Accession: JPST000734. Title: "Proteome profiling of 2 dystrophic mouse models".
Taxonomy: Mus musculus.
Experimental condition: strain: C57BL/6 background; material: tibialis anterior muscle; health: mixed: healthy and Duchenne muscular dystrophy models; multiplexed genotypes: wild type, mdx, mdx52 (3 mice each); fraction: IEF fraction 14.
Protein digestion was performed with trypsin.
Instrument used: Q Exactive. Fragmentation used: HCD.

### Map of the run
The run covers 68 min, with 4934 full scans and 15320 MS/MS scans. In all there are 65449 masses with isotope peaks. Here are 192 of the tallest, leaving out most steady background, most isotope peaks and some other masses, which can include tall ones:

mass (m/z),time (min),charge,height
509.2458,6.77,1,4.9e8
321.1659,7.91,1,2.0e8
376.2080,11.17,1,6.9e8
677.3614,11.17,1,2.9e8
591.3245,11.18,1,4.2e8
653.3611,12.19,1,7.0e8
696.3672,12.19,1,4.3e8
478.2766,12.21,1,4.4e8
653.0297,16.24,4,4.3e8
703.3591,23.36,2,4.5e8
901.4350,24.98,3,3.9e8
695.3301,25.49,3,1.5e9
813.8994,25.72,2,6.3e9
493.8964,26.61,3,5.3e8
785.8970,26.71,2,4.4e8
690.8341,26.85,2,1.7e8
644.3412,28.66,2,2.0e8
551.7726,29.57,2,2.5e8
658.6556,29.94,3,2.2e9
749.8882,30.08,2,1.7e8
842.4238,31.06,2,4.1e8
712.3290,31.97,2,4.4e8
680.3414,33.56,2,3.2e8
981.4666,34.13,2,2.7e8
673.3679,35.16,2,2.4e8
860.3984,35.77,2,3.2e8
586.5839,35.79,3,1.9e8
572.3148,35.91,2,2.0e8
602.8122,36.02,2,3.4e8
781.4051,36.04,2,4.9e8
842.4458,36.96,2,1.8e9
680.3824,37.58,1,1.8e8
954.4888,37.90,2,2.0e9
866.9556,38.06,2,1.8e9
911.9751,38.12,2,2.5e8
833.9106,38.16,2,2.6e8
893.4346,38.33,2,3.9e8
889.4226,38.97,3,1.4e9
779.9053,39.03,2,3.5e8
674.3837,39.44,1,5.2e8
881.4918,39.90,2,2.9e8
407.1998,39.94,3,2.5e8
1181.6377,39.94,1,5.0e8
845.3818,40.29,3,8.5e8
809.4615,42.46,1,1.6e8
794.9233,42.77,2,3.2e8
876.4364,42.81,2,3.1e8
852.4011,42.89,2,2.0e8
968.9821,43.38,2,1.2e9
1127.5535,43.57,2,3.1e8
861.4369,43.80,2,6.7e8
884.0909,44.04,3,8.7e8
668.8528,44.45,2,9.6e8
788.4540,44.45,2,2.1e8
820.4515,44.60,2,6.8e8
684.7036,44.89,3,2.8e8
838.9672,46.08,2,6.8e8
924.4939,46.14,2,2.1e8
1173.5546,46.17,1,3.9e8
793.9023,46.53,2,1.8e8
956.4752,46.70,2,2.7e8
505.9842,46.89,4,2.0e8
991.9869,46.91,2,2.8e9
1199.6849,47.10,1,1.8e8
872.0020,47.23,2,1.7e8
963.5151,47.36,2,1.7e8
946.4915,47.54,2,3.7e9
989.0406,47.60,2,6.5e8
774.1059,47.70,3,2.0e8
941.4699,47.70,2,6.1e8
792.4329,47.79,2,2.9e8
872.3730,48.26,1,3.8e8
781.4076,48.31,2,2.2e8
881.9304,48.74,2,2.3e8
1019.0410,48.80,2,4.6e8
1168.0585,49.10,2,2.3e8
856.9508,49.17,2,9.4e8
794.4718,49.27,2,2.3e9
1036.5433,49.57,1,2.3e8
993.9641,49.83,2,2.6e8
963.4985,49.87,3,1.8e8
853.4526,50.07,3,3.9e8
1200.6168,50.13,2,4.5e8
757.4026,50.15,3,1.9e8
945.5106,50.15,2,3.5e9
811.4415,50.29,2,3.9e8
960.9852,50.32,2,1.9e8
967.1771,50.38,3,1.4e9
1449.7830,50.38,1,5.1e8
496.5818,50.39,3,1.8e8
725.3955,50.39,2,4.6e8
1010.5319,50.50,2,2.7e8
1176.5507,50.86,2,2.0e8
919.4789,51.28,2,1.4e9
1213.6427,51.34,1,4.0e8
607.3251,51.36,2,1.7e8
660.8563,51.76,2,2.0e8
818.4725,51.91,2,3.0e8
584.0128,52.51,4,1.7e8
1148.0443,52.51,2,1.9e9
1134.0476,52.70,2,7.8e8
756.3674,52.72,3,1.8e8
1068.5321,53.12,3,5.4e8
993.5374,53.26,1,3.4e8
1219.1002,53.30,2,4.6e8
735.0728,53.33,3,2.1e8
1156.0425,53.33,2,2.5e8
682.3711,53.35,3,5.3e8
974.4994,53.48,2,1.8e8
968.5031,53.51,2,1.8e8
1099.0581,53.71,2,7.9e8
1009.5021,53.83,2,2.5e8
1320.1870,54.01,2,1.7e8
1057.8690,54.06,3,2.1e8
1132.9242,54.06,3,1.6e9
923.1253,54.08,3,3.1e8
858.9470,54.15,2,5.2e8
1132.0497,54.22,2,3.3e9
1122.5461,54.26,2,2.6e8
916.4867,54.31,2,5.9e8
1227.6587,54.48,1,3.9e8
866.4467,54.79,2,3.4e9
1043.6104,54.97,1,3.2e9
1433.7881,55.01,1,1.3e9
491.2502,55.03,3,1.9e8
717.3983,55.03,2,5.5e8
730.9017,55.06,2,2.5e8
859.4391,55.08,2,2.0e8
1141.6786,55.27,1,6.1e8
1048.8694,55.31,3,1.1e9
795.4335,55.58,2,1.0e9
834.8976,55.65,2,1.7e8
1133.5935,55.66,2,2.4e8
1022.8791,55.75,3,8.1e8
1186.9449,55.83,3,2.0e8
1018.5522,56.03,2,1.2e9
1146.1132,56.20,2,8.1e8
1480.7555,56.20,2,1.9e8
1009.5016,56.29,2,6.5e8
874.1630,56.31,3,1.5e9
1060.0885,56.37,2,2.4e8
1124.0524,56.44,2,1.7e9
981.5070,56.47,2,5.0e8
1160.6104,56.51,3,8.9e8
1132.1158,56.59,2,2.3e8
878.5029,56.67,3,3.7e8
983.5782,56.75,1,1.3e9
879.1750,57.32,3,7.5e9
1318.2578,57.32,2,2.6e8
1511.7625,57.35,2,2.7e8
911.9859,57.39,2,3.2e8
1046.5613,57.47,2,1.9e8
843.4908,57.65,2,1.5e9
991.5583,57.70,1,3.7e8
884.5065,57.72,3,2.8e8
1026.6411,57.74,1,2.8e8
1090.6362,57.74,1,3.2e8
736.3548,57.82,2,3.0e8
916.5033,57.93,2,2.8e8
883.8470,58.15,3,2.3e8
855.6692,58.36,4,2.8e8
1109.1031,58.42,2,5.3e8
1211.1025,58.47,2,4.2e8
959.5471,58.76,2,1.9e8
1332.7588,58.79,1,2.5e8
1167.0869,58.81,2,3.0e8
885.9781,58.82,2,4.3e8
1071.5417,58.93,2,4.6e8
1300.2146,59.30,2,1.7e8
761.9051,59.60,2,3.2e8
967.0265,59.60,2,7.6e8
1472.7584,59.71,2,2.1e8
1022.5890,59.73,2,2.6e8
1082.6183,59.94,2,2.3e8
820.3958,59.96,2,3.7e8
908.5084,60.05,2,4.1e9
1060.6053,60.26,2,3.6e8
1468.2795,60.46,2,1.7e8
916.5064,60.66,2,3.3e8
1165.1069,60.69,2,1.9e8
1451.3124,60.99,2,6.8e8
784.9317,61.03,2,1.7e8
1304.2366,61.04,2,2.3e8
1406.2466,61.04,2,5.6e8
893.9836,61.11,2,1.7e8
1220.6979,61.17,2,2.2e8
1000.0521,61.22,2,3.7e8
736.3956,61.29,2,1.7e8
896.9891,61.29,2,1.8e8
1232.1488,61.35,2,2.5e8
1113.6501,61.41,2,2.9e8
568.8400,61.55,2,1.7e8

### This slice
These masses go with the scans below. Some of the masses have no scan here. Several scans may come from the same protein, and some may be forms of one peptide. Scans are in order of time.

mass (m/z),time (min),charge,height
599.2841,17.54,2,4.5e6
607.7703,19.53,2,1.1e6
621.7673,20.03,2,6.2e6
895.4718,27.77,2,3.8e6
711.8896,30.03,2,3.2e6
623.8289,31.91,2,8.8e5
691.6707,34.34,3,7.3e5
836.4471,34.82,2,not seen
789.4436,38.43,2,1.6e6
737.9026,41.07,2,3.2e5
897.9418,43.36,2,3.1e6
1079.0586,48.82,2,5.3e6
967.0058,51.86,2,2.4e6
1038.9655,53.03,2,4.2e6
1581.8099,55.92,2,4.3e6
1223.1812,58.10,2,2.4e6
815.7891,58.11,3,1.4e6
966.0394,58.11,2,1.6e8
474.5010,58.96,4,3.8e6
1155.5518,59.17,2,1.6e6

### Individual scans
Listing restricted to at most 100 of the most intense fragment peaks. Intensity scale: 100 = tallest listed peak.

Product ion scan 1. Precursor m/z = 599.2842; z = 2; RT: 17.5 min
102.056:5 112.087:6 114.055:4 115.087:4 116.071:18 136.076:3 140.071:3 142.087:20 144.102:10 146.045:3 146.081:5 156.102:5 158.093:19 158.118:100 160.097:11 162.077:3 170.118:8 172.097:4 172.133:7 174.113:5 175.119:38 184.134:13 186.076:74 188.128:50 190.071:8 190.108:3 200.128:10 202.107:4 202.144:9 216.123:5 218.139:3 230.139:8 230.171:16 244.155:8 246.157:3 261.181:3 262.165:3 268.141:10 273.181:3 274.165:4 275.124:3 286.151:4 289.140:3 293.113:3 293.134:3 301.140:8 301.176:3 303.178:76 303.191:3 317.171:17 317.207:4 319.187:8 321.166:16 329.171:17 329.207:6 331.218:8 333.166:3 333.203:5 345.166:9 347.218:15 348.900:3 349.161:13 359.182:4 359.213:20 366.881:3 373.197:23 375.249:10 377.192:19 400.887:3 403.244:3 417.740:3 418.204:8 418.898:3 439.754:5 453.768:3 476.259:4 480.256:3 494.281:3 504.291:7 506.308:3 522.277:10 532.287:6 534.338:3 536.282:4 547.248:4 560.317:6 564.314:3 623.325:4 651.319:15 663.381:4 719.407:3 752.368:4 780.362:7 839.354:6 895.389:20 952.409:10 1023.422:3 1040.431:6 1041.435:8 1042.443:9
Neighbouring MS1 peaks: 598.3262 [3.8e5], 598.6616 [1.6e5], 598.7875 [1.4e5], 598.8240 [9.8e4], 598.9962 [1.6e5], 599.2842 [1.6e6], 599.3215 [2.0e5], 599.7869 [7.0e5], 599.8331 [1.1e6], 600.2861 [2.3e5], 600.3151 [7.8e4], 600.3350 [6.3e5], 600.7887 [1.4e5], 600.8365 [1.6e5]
Interpretation: [TMT6plex]-EYEEDGAR
ID confidence: 99%
From: Alpha-centractin (Actr1a, P61164)
Assignments:
| m/z | ion |
|---|---|
| 175.119 | y1 |
| 246.157 | y2 |
| 303.178 | y3 |
| 418.204 | y4 |
| 547.248 | y5 |
| 839.354 | y7 |
| 359.213 | b1 |
| 522.277 | b2 |
| 651.319 | b3 |
| 780.362 | b4 |
| 895.389 | b5 |
| 952.409 | b6 |
| 158.093 | y1-NH3 |
| 286.151 | y3-NH3 |
| 331.218 | a1 |
| 494.281 | a2 |
| 623.325 | a3 |
| 752.368 | a4 |
| 102.056 | imm(E) |
| 112.087 | imm(R-NH3) |
| 136.076 | imm(Y) |
| 230.171 | intact tag |

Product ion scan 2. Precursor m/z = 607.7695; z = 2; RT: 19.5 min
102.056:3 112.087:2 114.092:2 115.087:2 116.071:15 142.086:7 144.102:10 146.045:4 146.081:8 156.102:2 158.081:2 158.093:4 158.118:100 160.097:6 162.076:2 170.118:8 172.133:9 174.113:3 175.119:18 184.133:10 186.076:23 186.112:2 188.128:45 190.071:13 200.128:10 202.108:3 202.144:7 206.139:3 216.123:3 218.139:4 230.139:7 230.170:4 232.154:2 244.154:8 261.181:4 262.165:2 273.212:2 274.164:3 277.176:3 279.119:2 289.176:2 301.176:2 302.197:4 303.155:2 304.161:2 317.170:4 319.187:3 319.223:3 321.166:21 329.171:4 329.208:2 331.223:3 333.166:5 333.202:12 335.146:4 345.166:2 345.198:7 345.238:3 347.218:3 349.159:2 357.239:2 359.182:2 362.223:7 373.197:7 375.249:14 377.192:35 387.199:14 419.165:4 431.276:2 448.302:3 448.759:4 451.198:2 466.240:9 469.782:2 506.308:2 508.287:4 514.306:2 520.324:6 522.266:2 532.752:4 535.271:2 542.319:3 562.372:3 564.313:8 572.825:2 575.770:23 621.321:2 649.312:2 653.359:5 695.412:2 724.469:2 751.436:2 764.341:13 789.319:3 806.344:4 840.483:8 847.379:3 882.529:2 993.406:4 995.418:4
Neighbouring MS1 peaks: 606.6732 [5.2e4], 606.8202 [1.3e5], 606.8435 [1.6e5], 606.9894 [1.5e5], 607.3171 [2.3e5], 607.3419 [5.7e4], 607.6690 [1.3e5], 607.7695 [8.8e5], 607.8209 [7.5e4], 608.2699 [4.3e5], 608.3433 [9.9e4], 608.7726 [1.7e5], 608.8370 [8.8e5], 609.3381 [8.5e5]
Interpretation: [TMT6plex]-DW[Trp->Kynurenin]NDM[Oxidation]ER
ID confidence: 40%
From: Alpha-centractin (Actr1a, P61164) (or a close relative), if the peptide is right
Assignments:
| m/z | ion |
|---|---|
| 175.119 | y1 |
| 304.161 | y2 |
| 451.198 | y3 |
| 345.198 | b1 |
| 535.271 | b2 |
| 649.312 | b3 |
| 764.341 | b4 |
| 158.093 | y1-NH3 |
| 387.199 | y3-CH4SO |
| 806.344 | y6-CH4SO |
| 847.379 | b5-CH4SO |
| 621.321 | a3 |
| 575.770 | p-CH4SO^2 |
| 102.056 | imm(E) |
| 112.087 | imm(R-NH3) |
| 230.170 | intact tag |

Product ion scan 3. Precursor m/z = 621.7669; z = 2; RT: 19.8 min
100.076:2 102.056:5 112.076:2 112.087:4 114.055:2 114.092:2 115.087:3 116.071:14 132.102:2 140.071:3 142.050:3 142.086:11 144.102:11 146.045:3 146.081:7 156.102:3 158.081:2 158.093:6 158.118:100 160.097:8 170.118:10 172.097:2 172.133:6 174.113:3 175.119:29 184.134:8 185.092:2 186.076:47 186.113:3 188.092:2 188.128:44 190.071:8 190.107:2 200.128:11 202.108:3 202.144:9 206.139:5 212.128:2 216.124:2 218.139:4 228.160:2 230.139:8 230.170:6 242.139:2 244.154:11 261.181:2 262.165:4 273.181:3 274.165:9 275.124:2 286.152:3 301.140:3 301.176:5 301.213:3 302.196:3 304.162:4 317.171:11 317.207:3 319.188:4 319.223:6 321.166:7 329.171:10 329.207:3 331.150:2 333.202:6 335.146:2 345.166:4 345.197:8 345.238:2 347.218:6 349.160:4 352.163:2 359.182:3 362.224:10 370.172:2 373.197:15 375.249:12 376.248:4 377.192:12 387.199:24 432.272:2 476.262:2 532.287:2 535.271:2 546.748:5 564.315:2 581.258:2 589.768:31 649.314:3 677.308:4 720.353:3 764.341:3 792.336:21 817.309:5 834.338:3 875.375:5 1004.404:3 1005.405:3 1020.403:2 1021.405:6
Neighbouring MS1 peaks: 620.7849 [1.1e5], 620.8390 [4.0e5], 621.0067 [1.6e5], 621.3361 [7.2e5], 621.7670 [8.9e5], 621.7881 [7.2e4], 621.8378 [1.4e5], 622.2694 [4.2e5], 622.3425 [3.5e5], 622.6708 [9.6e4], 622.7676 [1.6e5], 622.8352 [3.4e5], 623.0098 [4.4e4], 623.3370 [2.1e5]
Interpretation: [TMT6plex]-DW[Dioxidation]NDM[Oxidation]ER
ID confidence: 40%
From: Alpha-centractin (Actr1a, P61164) (or a close relative), if the peptide is right
Assignments:
| m/z | ion |
|---|---|
| 175.119 | y1 |
| 304.162 | y2 |
| 345.197 | b1 |
| 677.308 | b3 |
| 792.336 | b4 |
| 158.093 | y1-NH3 |
| 286.152 | y2-H2O |
| 387.199 | y3-CH4SO |
| 834.338 | y6-CH4SO |
| 875.375 | b5-CH4SO |
| 535.271 | a2 |
| 649.314 | a3 |
| 764.341 | a4 |
| 589.768 | p-CH4SO^2 |
| 102.056 | imm(E) |
| 112.087 | imm(R-NH3) |
| 230.170 | intact tag |

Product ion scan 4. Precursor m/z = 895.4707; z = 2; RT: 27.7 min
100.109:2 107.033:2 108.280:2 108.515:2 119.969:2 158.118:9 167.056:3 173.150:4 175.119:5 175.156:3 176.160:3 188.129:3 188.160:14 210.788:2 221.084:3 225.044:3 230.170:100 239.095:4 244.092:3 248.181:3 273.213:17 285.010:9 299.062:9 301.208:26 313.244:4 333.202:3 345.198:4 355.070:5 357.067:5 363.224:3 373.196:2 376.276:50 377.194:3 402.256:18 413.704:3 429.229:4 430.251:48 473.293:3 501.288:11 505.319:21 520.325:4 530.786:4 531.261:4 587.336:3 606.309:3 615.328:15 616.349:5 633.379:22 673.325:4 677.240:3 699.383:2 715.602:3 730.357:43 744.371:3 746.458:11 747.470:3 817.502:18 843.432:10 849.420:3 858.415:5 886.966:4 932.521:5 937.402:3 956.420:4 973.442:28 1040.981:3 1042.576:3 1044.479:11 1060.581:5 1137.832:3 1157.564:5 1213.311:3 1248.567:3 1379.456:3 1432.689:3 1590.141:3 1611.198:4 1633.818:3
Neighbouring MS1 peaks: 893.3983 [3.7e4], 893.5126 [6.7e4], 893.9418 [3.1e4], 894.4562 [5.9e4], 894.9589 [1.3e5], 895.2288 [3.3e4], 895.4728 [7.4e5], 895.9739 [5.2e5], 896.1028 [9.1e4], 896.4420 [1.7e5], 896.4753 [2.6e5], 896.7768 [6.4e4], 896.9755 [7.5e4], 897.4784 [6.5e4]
Interpretation: [TMT6plex]-AEANDQDAIQEK[TMT6plex]
ID confidence: 99%
From: Myotilin (Myot, Q9JIF9)
Assignments:
| m/z | ion |
|---|---|
| 376.276 | y1 |
| 505.319 | y2 |
| 633.379 | y3 |
| 746.458 | y4 |
| 817.502 | y5 |
| 932.521 | y6 |
| 1060.581 | y7 |
| 301.208 | b1 |
| 430.251 | b2 |
| 501.288 | b3 |
| 615.328 | b4 |
| 730.357 | b5 |
| 858.415 | b6 |
| 973.442 | b7 |
| 1044.479 | b8 |
| 1157.564 | b9 |
| 616.349 | y3-NH3 |
| 1042.576 | y7-H2O |
| 956.420 | b7-NH3 |
| 273.213 | a1 |
| 402.256 | a2 |
| 473.293 | a3 |
| 587.336 | a4 |
| 886.966 | p-NH3^2 |
| 244.092 | int(DQ) |
| 230.170 | intact tag |

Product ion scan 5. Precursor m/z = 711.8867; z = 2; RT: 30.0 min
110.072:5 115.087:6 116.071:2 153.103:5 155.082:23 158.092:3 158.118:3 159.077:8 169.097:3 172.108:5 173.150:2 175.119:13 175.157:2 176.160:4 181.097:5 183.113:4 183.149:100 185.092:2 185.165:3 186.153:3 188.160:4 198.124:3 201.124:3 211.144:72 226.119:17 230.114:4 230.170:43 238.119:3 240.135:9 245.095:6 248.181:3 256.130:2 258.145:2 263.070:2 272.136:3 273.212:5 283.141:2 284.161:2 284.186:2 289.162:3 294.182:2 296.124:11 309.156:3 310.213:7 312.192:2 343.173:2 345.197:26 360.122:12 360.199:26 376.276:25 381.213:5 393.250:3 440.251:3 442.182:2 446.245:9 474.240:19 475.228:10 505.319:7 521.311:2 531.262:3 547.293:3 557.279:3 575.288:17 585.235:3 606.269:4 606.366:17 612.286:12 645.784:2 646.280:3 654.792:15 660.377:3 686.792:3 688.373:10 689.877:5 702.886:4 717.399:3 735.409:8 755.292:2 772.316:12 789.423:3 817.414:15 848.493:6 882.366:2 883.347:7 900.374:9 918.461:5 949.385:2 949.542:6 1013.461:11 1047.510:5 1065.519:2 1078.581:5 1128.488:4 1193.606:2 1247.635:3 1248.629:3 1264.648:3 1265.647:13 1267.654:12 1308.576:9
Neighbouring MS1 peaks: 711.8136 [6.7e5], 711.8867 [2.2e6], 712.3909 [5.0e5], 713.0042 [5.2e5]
Interpretation: [TMT6plex]-DETLETEK[TMT6plex]
ID confidence: 90%
From: Alpha-centractin (Actr1a, P61164)
Assignments:
| m/z | ion |
|---|---|
| 376.276 | y1 |
| 505.319 | y2 |
| 606.366 | y3 |
| 735.409 | y4 |
| 848.493 | y5 |
| 949.542 | y6 |
| 1078.581 | y7 |
| 345.197 | b1 |
| 474.240 | b2 |
| 575.288 | b3 |
| 688.373 | b4 |
| 817.414 | b5 |
| 918.461 | b6 |
| 1047.510 | b7 |
| 717.399 | y4-H2O |
| 557.279 | b3-H2O |
| 446.245 | a2 |
| 547.293 | a3 |
| 660.377 | a4 |
| 789.423 | a5 |
| 702.886 | p-H2O^2 |
| 230.170 | intact tag |

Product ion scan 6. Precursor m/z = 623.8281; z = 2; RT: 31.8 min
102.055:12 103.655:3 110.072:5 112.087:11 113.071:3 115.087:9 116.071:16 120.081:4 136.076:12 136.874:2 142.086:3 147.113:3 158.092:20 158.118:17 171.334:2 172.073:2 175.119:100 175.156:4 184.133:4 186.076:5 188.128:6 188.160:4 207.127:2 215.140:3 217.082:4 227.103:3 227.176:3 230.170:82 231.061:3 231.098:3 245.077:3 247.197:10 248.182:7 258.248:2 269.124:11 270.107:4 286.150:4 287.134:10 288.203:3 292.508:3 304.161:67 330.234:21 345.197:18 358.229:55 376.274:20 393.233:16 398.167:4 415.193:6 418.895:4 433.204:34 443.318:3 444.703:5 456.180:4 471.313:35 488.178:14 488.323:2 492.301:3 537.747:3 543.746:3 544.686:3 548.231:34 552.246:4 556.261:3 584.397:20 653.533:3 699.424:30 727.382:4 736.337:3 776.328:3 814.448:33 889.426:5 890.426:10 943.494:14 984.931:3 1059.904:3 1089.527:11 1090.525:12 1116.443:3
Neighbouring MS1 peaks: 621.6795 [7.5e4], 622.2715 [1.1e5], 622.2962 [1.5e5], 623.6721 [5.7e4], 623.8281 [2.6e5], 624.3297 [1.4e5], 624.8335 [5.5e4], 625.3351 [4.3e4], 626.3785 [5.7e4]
Interpretation: [TMT6plex]-QLLDDEER
ID confidence: 99%
From: Extended synaptotagmin-1 (Esyt1, Q3U7R1)
Assignments:
| m/z | ion |
|---|---|
| 175.119 | y1 |
| 304.161 | y2 |
| 433.204 | y3 |
| 548.231 | y4 |
| 889.426 | y7 |
| 358.229 | b1 |
| 471.313 | b2 |
| 584.397 | b3 |
| 699.424 | b4 |
| 814.448 | b5 |
| 943.494 | b6 |
| 158.092 | y1-NH3 |
| 286.150 | y2-H2O |
| 287.134 | y2-NH3 |
| 415.193 | y3-H2O |
| 330.234 | a1 |
| 443.318 | a2 |
| 217.082 | int(DE-CO) |
| 227.176 | int(LL) |
| 231.061 | int(DD) |
| 245.077 | int(DE) |
| 102.055 | imm(E) |
| 112.087 | imm(R-NH3) |
| 230.170 | intact tag |

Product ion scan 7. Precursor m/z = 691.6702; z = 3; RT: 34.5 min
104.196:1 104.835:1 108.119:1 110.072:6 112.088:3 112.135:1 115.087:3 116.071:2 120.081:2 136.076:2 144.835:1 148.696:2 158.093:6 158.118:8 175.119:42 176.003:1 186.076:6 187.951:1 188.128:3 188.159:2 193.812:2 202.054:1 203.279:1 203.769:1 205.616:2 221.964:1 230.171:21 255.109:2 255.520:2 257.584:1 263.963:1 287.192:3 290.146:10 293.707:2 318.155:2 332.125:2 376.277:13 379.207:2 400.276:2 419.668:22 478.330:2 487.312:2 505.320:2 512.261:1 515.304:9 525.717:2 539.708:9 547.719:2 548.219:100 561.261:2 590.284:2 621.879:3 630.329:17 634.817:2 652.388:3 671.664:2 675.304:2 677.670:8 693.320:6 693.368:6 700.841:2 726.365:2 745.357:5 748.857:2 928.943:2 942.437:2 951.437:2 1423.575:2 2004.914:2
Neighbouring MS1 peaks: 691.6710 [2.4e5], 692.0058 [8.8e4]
Interpretation: [TMT6plex]-GLDDDRGPWRN[Deamidated]AAEDR
ID confidence: 80%
Not ruled out: [TMT6plex]-GLDDDRGPWRNAAEDR with an M+1 precursor, probability 10%
From: Eukaryotic translation initiation factor 3 subunit A (Eif3a, P23116)
Assignments, taking the likeliest candidate:
| m/z | ion |
|---|---|
| 175.119 | y1 |
| 290.146 | y2 |
| 561.261 | y5 |
| 287.192 | b1 |
| 400.276 | b2 |
| 515.304 | b3 |
| 630.329 | b4 |
| 745.357 | b5 |
| 158.093 | y1-NH3 |
| 487.312 | a3 |
| 112.088 | imm(R-NH3) |
| 230.171 | intact tag |

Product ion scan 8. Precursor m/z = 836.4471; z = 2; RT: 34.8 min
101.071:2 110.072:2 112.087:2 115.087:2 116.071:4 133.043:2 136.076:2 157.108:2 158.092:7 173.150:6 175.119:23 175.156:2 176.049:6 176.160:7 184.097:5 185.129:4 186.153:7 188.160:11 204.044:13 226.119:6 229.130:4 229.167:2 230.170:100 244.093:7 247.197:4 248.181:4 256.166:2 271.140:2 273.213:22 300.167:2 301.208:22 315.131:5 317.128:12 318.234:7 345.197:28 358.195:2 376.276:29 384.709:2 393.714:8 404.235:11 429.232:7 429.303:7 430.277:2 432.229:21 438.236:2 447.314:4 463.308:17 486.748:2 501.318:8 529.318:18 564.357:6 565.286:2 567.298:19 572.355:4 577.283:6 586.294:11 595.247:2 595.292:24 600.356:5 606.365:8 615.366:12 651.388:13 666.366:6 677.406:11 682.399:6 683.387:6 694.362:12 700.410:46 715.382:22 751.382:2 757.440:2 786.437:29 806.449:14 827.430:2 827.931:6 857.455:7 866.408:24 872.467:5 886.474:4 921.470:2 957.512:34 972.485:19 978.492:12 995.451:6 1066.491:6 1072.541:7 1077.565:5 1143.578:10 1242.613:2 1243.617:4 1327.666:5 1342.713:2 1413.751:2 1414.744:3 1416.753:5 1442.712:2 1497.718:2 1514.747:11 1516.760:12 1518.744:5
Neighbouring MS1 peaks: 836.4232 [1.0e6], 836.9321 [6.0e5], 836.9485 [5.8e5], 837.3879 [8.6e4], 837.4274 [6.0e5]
Interpretation: [TMT6plex]-AK[Succinyl]ADAADQAALAAR
ID confidence: 90%
From: Junctophilin-1 (Jph1, Q9ET80)
Assignments:
| m/z | ion |
|---|---|
| 175.119 | y1 |
| 430.277 | y4 |
| 501.318 | y5 |
| 572.355 | y6 |
| 700.410 | y7 |
| 886.474 | y9 |
| 957.512 | y10 |
| 1072.541 | y11 |
| 1143.578 | y12 |
| 301.208 | b1 |
| 529.318 | b2 |
| 600.356 | b3 |
| 715.382 | b4 |
| 857.455 | b6 |
| 972.485 | b7 |
| 486.748 | b7^2 |
| 586.294 | b9^2 |
| 1242.613 | b10 |
| 157.108 | y1-H2O |
| 158.092 | y1-NH3 |
| 229.130 | y2-NH3 |
| 300.167 | y3-NH3 |
| 683.387 | y7-NH3 |
| 577.283 | b9-H2O^2 |
| 273.213 | a1 |
| 827.931 | p-NH3^2 |
| 256.166 | int(AAL) |
| 271.140 | int(QAA) |
| 315.131 | int(ADQ) |
| 101.071 | imm(Q) |
| 112.087 | imm(R-NH3) |
| 230.170 | intact tag |

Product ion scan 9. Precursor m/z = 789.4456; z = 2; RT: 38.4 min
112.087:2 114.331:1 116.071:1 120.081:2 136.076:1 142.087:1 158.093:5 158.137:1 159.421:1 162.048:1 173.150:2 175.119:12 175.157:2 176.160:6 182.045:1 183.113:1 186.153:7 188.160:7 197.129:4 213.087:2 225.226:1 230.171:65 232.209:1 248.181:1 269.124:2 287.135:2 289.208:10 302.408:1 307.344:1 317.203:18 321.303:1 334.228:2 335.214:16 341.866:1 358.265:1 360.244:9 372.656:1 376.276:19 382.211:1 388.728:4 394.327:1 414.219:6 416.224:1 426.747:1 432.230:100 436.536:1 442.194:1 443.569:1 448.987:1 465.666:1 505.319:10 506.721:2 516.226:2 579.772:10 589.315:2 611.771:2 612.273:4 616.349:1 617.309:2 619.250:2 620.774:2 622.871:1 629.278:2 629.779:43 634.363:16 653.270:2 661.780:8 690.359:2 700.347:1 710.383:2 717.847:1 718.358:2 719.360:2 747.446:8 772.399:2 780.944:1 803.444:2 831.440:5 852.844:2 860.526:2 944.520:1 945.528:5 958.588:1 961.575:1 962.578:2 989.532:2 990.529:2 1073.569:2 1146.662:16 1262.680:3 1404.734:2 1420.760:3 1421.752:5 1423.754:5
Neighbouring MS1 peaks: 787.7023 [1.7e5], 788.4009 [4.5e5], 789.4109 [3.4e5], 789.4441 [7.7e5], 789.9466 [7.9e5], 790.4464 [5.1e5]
Interpretation: [TMT6plex]-SN[Deamidated]GQTIIEEK[TMT6plex]
ID confidence: 99%
From: Rho guanine nucleotide exchange factor 6 (Arhgef6, Q8K4I3)
Assignments:
| m/z | ion |
|---|---|
| 376.276 | y1 |
| 505.319 | y2 |
| 634.363 | y3 |
| 747.446 | y4 |
| 860.526 | y5 |
| 961.575 | y6 |
| 1146.662 | y8 |
| 317.203 | b1 |
| 432.230 | b2 |
| 617.309 | b4 |
| 718.358 | b5 |
| 831.440 | b6 |
| 944.520 | b7 |
| 1073.569 | b8 |
| 358.265 | y1-H2O |
| 616.349 | y3-H2O |
| 414.219 | b2-H2O |
| 700.347 | b5-H2O |
| 289.208 | a1 |
| 589.315 | a4 |
| 690.359 | a5 |
| 803.444 | a6 |
| 269.124 | int(GQT-H2O) |
| 287.135 | int(GQT) |
| 230.171 | intact tag |

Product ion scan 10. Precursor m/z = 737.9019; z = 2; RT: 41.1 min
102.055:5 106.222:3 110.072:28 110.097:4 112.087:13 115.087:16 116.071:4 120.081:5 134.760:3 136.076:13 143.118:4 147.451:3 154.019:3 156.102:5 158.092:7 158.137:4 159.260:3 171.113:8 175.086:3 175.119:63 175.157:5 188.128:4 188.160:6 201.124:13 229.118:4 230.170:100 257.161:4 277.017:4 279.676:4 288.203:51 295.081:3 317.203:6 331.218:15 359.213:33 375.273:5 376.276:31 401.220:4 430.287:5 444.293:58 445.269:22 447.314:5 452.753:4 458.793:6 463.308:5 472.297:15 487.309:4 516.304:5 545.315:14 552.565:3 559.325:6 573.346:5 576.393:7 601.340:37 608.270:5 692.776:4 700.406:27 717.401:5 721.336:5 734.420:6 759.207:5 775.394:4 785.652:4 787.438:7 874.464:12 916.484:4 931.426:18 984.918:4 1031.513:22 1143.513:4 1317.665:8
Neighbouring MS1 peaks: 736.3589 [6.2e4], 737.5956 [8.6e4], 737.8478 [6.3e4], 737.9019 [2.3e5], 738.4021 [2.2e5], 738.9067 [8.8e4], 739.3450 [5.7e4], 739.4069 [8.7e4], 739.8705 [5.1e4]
Interpretation: [TMT6plex]-ELEVSEDVAVR
ID confidence: 99%
From: Condensin-2 complex subunit D3 (Ncapd3, Q6ZQK0)
Assignments:
| m/z | ion |
|---|---|
| 175.119 | y1 |
| 444.293 | y4 |
| 559.325 | y5 |
| 775.394 | y7 |
| 874.464 | y8 |
| 359.213 | b1 |
| 472.297 | b2 |
| 601.340 | b3 |
| 700.406 | b4 |
| 787.438 | b5 |
| 916.484 | b6 |
| 1031.513 | b7 |
| 158.092 | y1-NH3 |
| 257.161 | y2-NH3 |
| 331.218 | a1 |
| 573.346 | a3 |
| 102.055 | imm(E) |
| 112.087 | imm(R-NH3) |
| 230.170 | intact tag |

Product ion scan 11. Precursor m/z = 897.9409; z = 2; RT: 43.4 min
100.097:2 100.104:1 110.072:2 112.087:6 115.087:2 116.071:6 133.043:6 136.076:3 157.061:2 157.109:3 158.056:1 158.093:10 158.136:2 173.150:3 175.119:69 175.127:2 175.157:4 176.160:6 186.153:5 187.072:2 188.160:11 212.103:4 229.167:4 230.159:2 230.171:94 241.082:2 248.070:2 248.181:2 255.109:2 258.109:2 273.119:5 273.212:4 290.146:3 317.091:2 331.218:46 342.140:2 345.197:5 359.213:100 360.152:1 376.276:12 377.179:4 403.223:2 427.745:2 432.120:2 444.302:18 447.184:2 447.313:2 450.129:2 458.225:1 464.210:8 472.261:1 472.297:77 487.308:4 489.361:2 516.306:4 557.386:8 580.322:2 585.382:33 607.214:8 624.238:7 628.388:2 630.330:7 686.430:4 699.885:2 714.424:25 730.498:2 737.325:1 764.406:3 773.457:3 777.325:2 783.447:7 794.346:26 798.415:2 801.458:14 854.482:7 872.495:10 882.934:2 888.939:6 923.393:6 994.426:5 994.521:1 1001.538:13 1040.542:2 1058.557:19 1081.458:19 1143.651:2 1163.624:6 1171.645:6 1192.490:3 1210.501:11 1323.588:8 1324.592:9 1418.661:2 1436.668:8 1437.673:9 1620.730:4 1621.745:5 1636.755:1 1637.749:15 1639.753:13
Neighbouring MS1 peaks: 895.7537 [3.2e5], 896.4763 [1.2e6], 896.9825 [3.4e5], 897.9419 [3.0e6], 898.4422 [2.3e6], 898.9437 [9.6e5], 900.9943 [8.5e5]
Interpretation: [TMT6plex]-ELIESAEGIC[Carbamidomethyl]SSDR
ID confidence: 99%
From: E3 ubiquitin-protein ligase RNF213 (Rnf213, E9Q555)
Assignments:
| m/z | ion |
|---|---|
| 175.119 | y1 |
| 290.146 | y2 |
| 377.179 | y3 |
| 464.210 | y4 |
| 624.238 | y5 |
| 737.325 | y6 |
| 794.346 | y7 |
| 923.393 | y8 |
| 994.426 | y9 |
| 1081.458 | y10 |
| 1210.501 | y11 |
| 1323.588 | y12 |
| 1436.668 | y13 |
| 359.213 | b1 |
| 472.297 | b2 |
| 585.382 | b3 |
| 714.424 | b4 |
| 801.458 | b5 |
| 872.495 | b6 |
| 1001.538 | b7 |
| 1058.557 | b8 |
| 1171.645 | b9 |
| 157.109 | y1-H2O |
| 158.093 | y1-NH3 |
| 273.119 | y2-NH3 |
| 360.152 | y3-NH3 |
| 447.184 | y4-NH3 |
| 607.214 | y5-NH3 |
| 777.325 | y7-NH3 |
| 1192.490 | y11-H2O |
| 1418.661 | y13-H2O |
| 783.447 | b5-H2O |
| 854.482 | b6-H2O |
| 1040.542 | b8-H2O |
| 331.218 | a1 |
| 444.302 | a2 |
| 557.386 | a3 |
| 686.430 | a4 |
| 773.457 | a5 |
| 1143.651 | a9 |
| 888.939 | p-H2O^2 |
| 187.072 | int(EG) |
| 248.070 | int(C[Carbamidomethyl]S) |
| 258.109 | int(AEG) |
| 450.129 | int(C[Carbamidomethyl]SSD) |
| 112.087 | imm(R-NH3) |
| 133.043 | imm(C(cam)) |
| 230.171 | intact tag |
| 1324.592 | y12 isotope |
| 1437.673 | y13 isotope |

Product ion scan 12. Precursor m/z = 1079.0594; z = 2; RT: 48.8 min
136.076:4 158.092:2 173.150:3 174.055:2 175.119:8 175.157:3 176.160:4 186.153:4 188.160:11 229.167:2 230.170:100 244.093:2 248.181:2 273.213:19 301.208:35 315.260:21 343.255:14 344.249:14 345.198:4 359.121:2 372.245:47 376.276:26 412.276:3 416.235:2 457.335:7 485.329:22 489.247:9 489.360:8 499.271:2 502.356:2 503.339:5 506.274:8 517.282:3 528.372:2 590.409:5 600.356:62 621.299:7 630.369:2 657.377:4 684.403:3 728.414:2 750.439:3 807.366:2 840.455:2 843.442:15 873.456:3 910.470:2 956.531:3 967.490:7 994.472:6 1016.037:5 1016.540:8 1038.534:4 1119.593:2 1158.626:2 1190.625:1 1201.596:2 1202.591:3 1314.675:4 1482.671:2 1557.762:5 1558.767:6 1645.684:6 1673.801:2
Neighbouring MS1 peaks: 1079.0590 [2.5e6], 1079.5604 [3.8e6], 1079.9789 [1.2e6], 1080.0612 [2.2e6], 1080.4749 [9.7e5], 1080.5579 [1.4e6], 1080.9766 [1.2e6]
Interpretation: [TMT6plex]-AALN[Deamidated]GADIYAGC[Carbamidomethyl]C[Carbamidomethyl]TLK[TMT6plex]
ID confidence: 99%
From: Heterogeneous nuclear ribonucleoprotein L-like (Hnrnpll, Q921F4)
Assignments:
| m/z | ion |
|---|---|
| 376.276 | y1 |
| 489.360 | y2 |
| 590.409 | y3 |
| 750.439 | y4 |
| 910.470 | y5 |
| 967.490 | y6 |
| 1038.534 | y7 |
| 1201.596 | y8 |
| 1314.675 | y9 |
| 1557.762 | y12 |
| 301.208 | b1 |
| 372.245 | b2 |
| 485.329 | b3 |
| 600.356 | b4 |
| 657.377 | b5 |
| 728.414 | b6 |
| 843.442 | b7 |
| 956.531 | b8 |
| 1119.593 | b9 |
| 1190.625 | b10 |
| 273.213 | a1 |
| 344.249 | a2 |
| 457.335 | a3 |
| 244.093 | int(N[Deamidated]GA) |
| 359.121 | int(N[Deamidated]GAD) |
| 136.076 | imm(Y) |
| 230.170 | intact tag |
| 1202.591 | y8 isotope |
| 1558.767 | y12 isotope |

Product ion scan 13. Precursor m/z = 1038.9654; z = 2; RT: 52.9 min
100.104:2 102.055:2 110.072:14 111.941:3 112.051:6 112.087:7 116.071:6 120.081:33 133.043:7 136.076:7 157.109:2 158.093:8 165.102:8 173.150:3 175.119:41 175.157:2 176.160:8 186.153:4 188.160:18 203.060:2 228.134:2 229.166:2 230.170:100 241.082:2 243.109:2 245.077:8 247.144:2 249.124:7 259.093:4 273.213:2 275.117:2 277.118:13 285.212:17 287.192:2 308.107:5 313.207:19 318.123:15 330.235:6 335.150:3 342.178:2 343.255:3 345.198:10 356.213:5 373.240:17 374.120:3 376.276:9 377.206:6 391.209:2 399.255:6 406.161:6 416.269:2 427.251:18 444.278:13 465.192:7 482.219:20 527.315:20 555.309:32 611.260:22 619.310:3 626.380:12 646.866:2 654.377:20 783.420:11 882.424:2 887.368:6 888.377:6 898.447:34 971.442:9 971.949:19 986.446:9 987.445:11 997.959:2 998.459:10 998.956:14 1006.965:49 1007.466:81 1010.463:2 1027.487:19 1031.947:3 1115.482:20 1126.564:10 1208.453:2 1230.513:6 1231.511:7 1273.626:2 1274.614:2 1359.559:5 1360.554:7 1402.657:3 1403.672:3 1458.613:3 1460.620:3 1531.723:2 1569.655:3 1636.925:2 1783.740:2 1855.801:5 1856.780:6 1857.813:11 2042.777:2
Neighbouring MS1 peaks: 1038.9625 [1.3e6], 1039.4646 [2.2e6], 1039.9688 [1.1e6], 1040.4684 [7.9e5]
Interpretation: [TMT6plex]-M[Oxidation]NQVEDEVFEEFC[Carbamidomethyl]R
ID confidence: 99%
From: Structural maintenance of chromosomes protein 1A (Smc1a, Q9CU62)
Assignments:
| m/z | ion |
|---|---|
| 175.119 | y1 |
| 335.150 | y2 |
| 482.219 | y3 |
| 611.260 | y4 |
| 887.368 | y6 |
| 986.446 | y7 |
| 1115.482 | y8 |
| 1230.513 | y9 |
| 1359.559 | y10 |
| 1458.613 | y11 |
| 377.206 | b1 |
| 619.310 | b3 |
| 157.109 | y1-H2O |
| 158.093 | y1-NH3 |
| 318.123 | y2-NH3 |
| 465.192 | y3-NH3 |
| 1569.655 | y12-NH3 |
| 427.251 | b2-CH4SO |
| 555.309 | b3-CH4SO |
| 654.377 | b4-CH4SO |
| 783.420 | b5-CH4SO |
| 898.447 | b6-CH4SO |
| 1027.487 | b7-CH4SO |
| 1126.564 | b8-CH4SO |
| 1273.626 | b9-CH4SO |
| 1006.965 | p-CH4SO^2 |
| 342.178 | int(NQV) |
| 374.120 | int(EDE) |
| 406.161 | int(FEE) |
| 102.055 | imm(E) |
| 112.087 | imm(R-NH3) |
| 120.081 | imm(F) |
| 133.043 | imm(C(cam)) |
| 230.170 | intact tag |
| 888.377 | y6 isotope |
| 987.445 | y7 isotope |
| 1007.466 | p-CH4SO^2 isotope |
| 1231.511 | y9 isotope |
| 1360.554 | y10 isotope |

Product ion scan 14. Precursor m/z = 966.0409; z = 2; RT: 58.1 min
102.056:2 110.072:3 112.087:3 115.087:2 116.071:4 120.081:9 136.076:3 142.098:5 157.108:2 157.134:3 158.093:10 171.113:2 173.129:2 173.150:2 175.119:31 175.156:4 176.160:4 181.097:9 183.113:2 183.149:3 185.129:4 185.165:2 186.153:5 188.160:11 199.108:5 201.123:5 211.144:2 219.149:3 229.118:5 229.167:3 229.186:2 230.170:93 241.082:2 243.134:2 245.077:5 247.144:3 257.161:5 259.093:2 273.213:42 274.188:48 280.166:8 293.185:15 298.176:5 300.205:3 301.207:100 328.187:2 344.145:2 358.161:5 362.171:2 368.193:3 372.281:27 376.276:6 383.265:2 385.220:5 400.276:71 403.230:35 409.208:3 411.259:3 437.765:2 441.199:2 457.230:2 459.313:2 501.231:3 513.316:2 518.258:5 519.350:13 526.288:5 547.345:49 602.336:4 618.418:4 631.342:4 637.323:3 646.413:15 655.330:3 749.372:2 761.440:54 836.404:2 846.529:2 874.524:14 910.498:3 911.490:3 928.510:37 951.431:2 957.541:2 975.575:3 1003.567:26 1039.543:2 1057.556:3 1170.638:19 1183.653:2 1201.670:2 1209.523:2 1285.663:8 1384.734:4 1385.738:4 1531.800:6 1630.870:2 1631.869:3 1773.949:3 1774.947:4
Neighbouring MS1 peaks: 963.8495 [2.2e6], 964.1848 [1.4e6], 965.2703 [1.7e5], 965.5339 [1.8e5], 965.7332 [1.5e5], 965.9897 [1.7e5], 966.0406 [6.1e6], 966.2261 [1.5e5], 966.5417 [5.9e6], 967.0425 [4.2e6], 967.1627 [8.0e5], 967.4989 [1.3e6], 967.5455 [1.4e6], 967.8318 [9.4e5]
Interpretation: [TMT6plex]-AVFVDLEPTVIDEVR
ID confidence: 99%
From: Tubulin alpha-1A chain (Tuba1a, P68369) (or a close relative)
Assignments:
| m/z | ion |
|---|---|
| 175.119 | y1 |
| 274.188 | y2 |
| 403.230 | y3 |
| 518.258 | y4 |
| 631.342 | y5 |
| 928.510 | y8 |
| 1057.556 | y9 |
| 1170.638 | y10 |
| 1285.663 | y11 |
| 1384.734 | y12 |
| 1531.800 | y13 |
| 1630.870 | y14 |
| 301.207 | b1 |
| 400.276 | b2 |
| 547.345 | b3 |
| 646.413 | b4 |
| 761.440 | b5 |
| 874.524 | b6 |
| 1003.567 | b7 |
| 1201.670 | b9 |
| 157.108 | y1-H2O |
| 158.093 | y1-NH3 |
| 257.161 | y2-NH3 |
| 385.220 | y3-H2O |
| 501.231 | y4-NH3 |
| 910.498 | y8-H2O |
| 911.490 | y8-NH3 |
| 1039.543 | y9-H2O |
| 1183.653 | b9-H2O |
| 273.213 | a1 |
| 372.281 | a2 |
| 519.350 | a3 |
| 618.418 | a4 |
| 846.529 | a6 |
| 975.575 | a7 |
| 171.113 | int(PT-CO) |
| 173.129 | int(TV-CO) |
| 181.097 | int(PT-H2O) |
| 183.113 | int(TV-H2O) |
| 199.108 | int(PT) |
| 201.123 | int(TV) |
| 219.149 | int(VF-CO) |
| 229.118 | int(DL) |
| 243.134 | int(LE) |
| 245.077 | int(DE) |
| 247.144 | int(VF) |
| 280.166 | int(PTV-H2O) |
| 298.176 | int(PTV) |
| 328.187 | int(VDL) |
| 344.145 | int(DEV) |
| 358.161 | int(DLE) |
| 362.171 | int(FVD) |
| 411.259 | int(PTVI) |
| 457.230 | int(VDLE) |
| 526.288 | int(PTVID) |
| 655.330 | int(PTVIDE) |
| 102.056 | imm(E) |
| 112.087 | imm(R-NH3) |
| 120.081 | imm(F) |
| 230.170 | intact tag |
| 1385.738 | y12 isotope |
| 1631.869 | y14 isotope |

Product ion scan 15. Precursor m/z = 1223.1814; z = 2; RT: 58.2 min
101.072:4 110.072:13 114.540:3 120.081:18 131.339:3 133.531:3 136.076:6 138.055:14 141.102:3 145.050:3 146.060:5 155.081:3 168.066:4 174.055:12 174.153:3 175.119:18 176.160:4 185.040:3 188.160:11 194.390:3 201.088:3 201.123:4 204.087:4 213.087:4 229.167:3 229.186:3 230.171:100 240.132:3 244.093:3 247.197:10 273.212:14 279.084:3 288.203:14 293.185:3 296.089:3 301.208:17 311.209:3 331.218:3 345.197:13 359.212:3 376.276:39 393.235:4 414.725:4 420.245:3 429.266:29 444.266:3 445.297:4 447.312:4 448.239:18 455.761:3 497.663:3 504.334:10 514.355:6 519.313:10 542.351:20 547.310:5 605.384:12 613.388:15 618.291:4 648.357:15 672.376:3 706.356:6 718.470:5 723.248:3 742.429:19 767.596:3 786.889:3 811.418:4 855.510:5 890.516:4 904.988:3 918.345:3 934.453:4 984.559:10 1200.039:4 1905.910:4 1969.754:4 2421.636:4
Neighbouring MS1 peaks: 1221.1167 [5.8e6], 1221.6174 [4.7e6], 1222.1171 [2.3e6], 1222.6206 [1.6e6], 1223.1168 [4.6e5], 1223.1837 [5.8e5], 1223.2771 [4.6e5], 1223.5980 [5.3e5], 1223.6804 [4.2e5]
Interpretation: [TMT6plex]-AQLAELELELSEGDITQK[TMT6plex]
ID confidence: 99%
From: Disco-interacting protein 2 homolog B (Dip2b, Q3UH60)
Assignments:
| m/z | ion |
|---|---|
| 376.276 | y1 |
| 504.334 | y2 |
| 605.384 | y3 |
| 718.470 | y4 |
| 890.516 | y6 |
| 301.208 | b1 |
| 429.266 | b2 |
| 542.351 | b3 |
| 613.388 | b4 |
| 742.429 | b5 |
| 855.510 | b6 |
| 984.559 | b7 |
| 273.212 | a1 |
| 514.355 | a3 |
| 101.072 | imm(Q) |
| 230.171 | intact tag |

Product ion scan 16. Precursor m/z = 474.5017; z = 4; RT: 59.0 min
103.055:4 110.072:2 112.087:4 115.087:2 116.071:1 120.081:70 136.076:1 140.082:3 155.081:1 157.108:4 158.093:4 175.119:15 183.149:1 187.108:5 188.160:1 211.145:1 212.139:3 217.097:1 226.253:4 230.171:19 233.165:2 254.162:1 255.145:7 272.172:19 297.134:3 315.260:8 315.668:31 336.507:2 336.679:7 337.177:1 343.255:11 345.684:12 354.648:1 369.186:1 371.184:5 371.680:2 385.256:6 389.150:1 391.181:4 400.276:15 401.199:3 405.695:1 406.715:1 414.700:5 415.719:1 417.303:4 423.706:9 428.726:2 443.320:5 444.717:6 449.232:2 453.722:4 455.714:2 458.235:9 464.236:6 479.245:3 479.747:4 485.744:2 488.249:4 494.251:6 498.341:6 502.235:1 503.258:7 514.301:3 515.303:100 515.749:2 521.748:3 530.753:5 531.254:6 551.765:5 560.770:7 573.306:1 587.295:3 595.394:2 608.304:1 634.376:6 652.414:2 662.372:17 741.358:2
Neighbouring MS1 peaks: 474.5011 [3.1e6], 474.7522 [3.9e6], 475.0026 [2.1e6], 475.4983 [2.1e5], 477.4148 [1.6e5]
Interpretation: [TMT6plex]-IGDFIDVSEGPLIPR, carrying a calcium ion in place of two protons (+37.947 Da) at an undetermined site
ID confidence: 90%
From: Large ribosomal subunit protein mL39 (Mrpl39, Q9JKF7)
Assignments:
| m/z | ion |
|---|---|
| 175.119 | y1 |
| 272.172 | y2 |
| 385.256 | y3 |
| 498.341 | y4 |
| 595.394 | y5 |
| 652.414 | y6 |
| 453.722 | y8^2 |
| 503.258 | y9^2 |
| 560.770 | y10^2 |
| 343.255 | b1 |
| 400.276 | b2 |
| 515.303 | b3 |
| 662.372 | b4 |
| 157.108 | y1-H2O |
| 158.093 | y1-NH3 |
| 254.162 | y2-H2O |
| 255.145 | y2-NH3 |
| 401.199 | y7-H2O^2 |
| 444.717 | y8-H2O^2 |
| 494.251 | y9-H2O^2 |
| 551.765 | y10-H2O^2 |
| 608.304 | y11-H2O^2 |
| 315.260 | a1 |
| 634.376 | a4 |
| 155.081 | int(GP) |
| 183.149 | int(PL-CO) |
| 187.108 | int(VS) |
| 211.145 | int(PL) |
| 112.087 | imm(R-NH3) |
| 120.081 | imm(F) |
| 230.171 | intact tag |

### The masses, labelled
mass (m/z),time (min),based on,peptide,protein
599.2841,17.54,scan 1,[TMT6plex]-EYEEDGAR,Actr1a
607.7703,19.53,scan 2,[TMT6plex]-DW[Trp->Kynurenin]NDM[Oxidation]ER (only a guess),"Actr1a (or a close relative), if the peptide is right"
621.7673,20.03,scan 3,[TMT6plex]-DW[Dioxidation]NDM[Oxidation]ER (only a guess),"Actr1a (or a close relative), if the peptide is right"
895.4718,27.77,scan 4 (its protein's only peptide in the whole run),[TMT6plex]-AEANDQDAIQEK[TMT6plex],Myot (rests on one peptide)
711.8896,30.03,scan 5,[TMT6plex]-DETLETEK[TMT6plex],Actr1a
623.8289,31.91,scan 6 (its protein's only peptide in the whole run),[TMT6plex]-QLLDDEER,Esyt1 (rests on one peptide)
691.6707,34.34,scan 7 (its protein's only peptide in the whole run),[TMT6plex]-GLDDDRGPWRN[Deamidated]AAEDR (uncertain),Eif3a (rests on one peptide)
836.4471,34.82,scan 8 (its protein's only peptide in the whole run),[TMT6plex]-AK[Succinyl]ADAADQAALAAR,Jph1 (rests on one peptide)
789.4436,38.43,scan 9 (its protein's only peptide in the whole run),[TMT6plex]-SN[Deamidated]GQTIIEEK[TMT6plex],Arhgef6 (rests on one peptide)
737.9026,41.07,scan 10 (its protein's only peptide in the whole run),[TMT6plex]-ELEVSEDVAVR,Ncapd3 (rests on one peptide)
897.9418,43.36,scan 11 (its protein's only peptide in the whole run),[TMT6plex]-ELIESAEGIC[Carbamidomethyl]SSDR,Rnf213 (rests on one peptide)
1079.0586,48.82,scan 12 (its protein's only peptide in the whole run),[TMT6plex]-AALN[Deamidated]GADIYAGC[Carbamidomethyl]C[Carbamidomethyl]TLK[TMT6plex],Hnrnpll (rests on one peptide)
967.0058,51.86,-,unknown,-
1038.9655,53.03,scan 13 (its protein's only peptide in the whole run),[TMT6plex]-M[Oxidation]NQVEDEVFEEFC[Carbamidomethyl]R,Smc1a (rests on one peptide)
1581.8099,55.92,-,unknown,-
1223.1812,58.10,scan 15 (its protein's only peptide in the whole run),[TMT6plex]-AQLAELELELSEGDITQK[TMT6plex],Dip2b (rests on one peptide)
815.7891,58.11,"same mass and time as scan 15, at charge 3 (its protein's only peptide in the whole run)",[TMT6plex]-AQLAELELELSEGDITQK[TMT6plex],Dip2b (rests on one peptide)
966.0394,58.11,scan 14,[TMT6plex]-AVFVDLEPTVIDEVR,Tuba1a (or a close relative)
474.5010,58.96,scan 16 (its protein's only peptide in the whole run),"[TMT6plex]-IGDFIDVSEGPLIPR, carrying a calcium ion in place of two protons (+37.947 Da) at an undetermined site",Mrpl39 (rests on one peptide)
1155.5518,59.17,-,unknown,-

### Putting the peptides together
- Scans 1 and 5: 2 peptides of Alpha-centractin (Actr1a, P61164). These scans cover residues 231-238 and 362-369 of its 376 residues. Scans 2 and 3 may belong here too.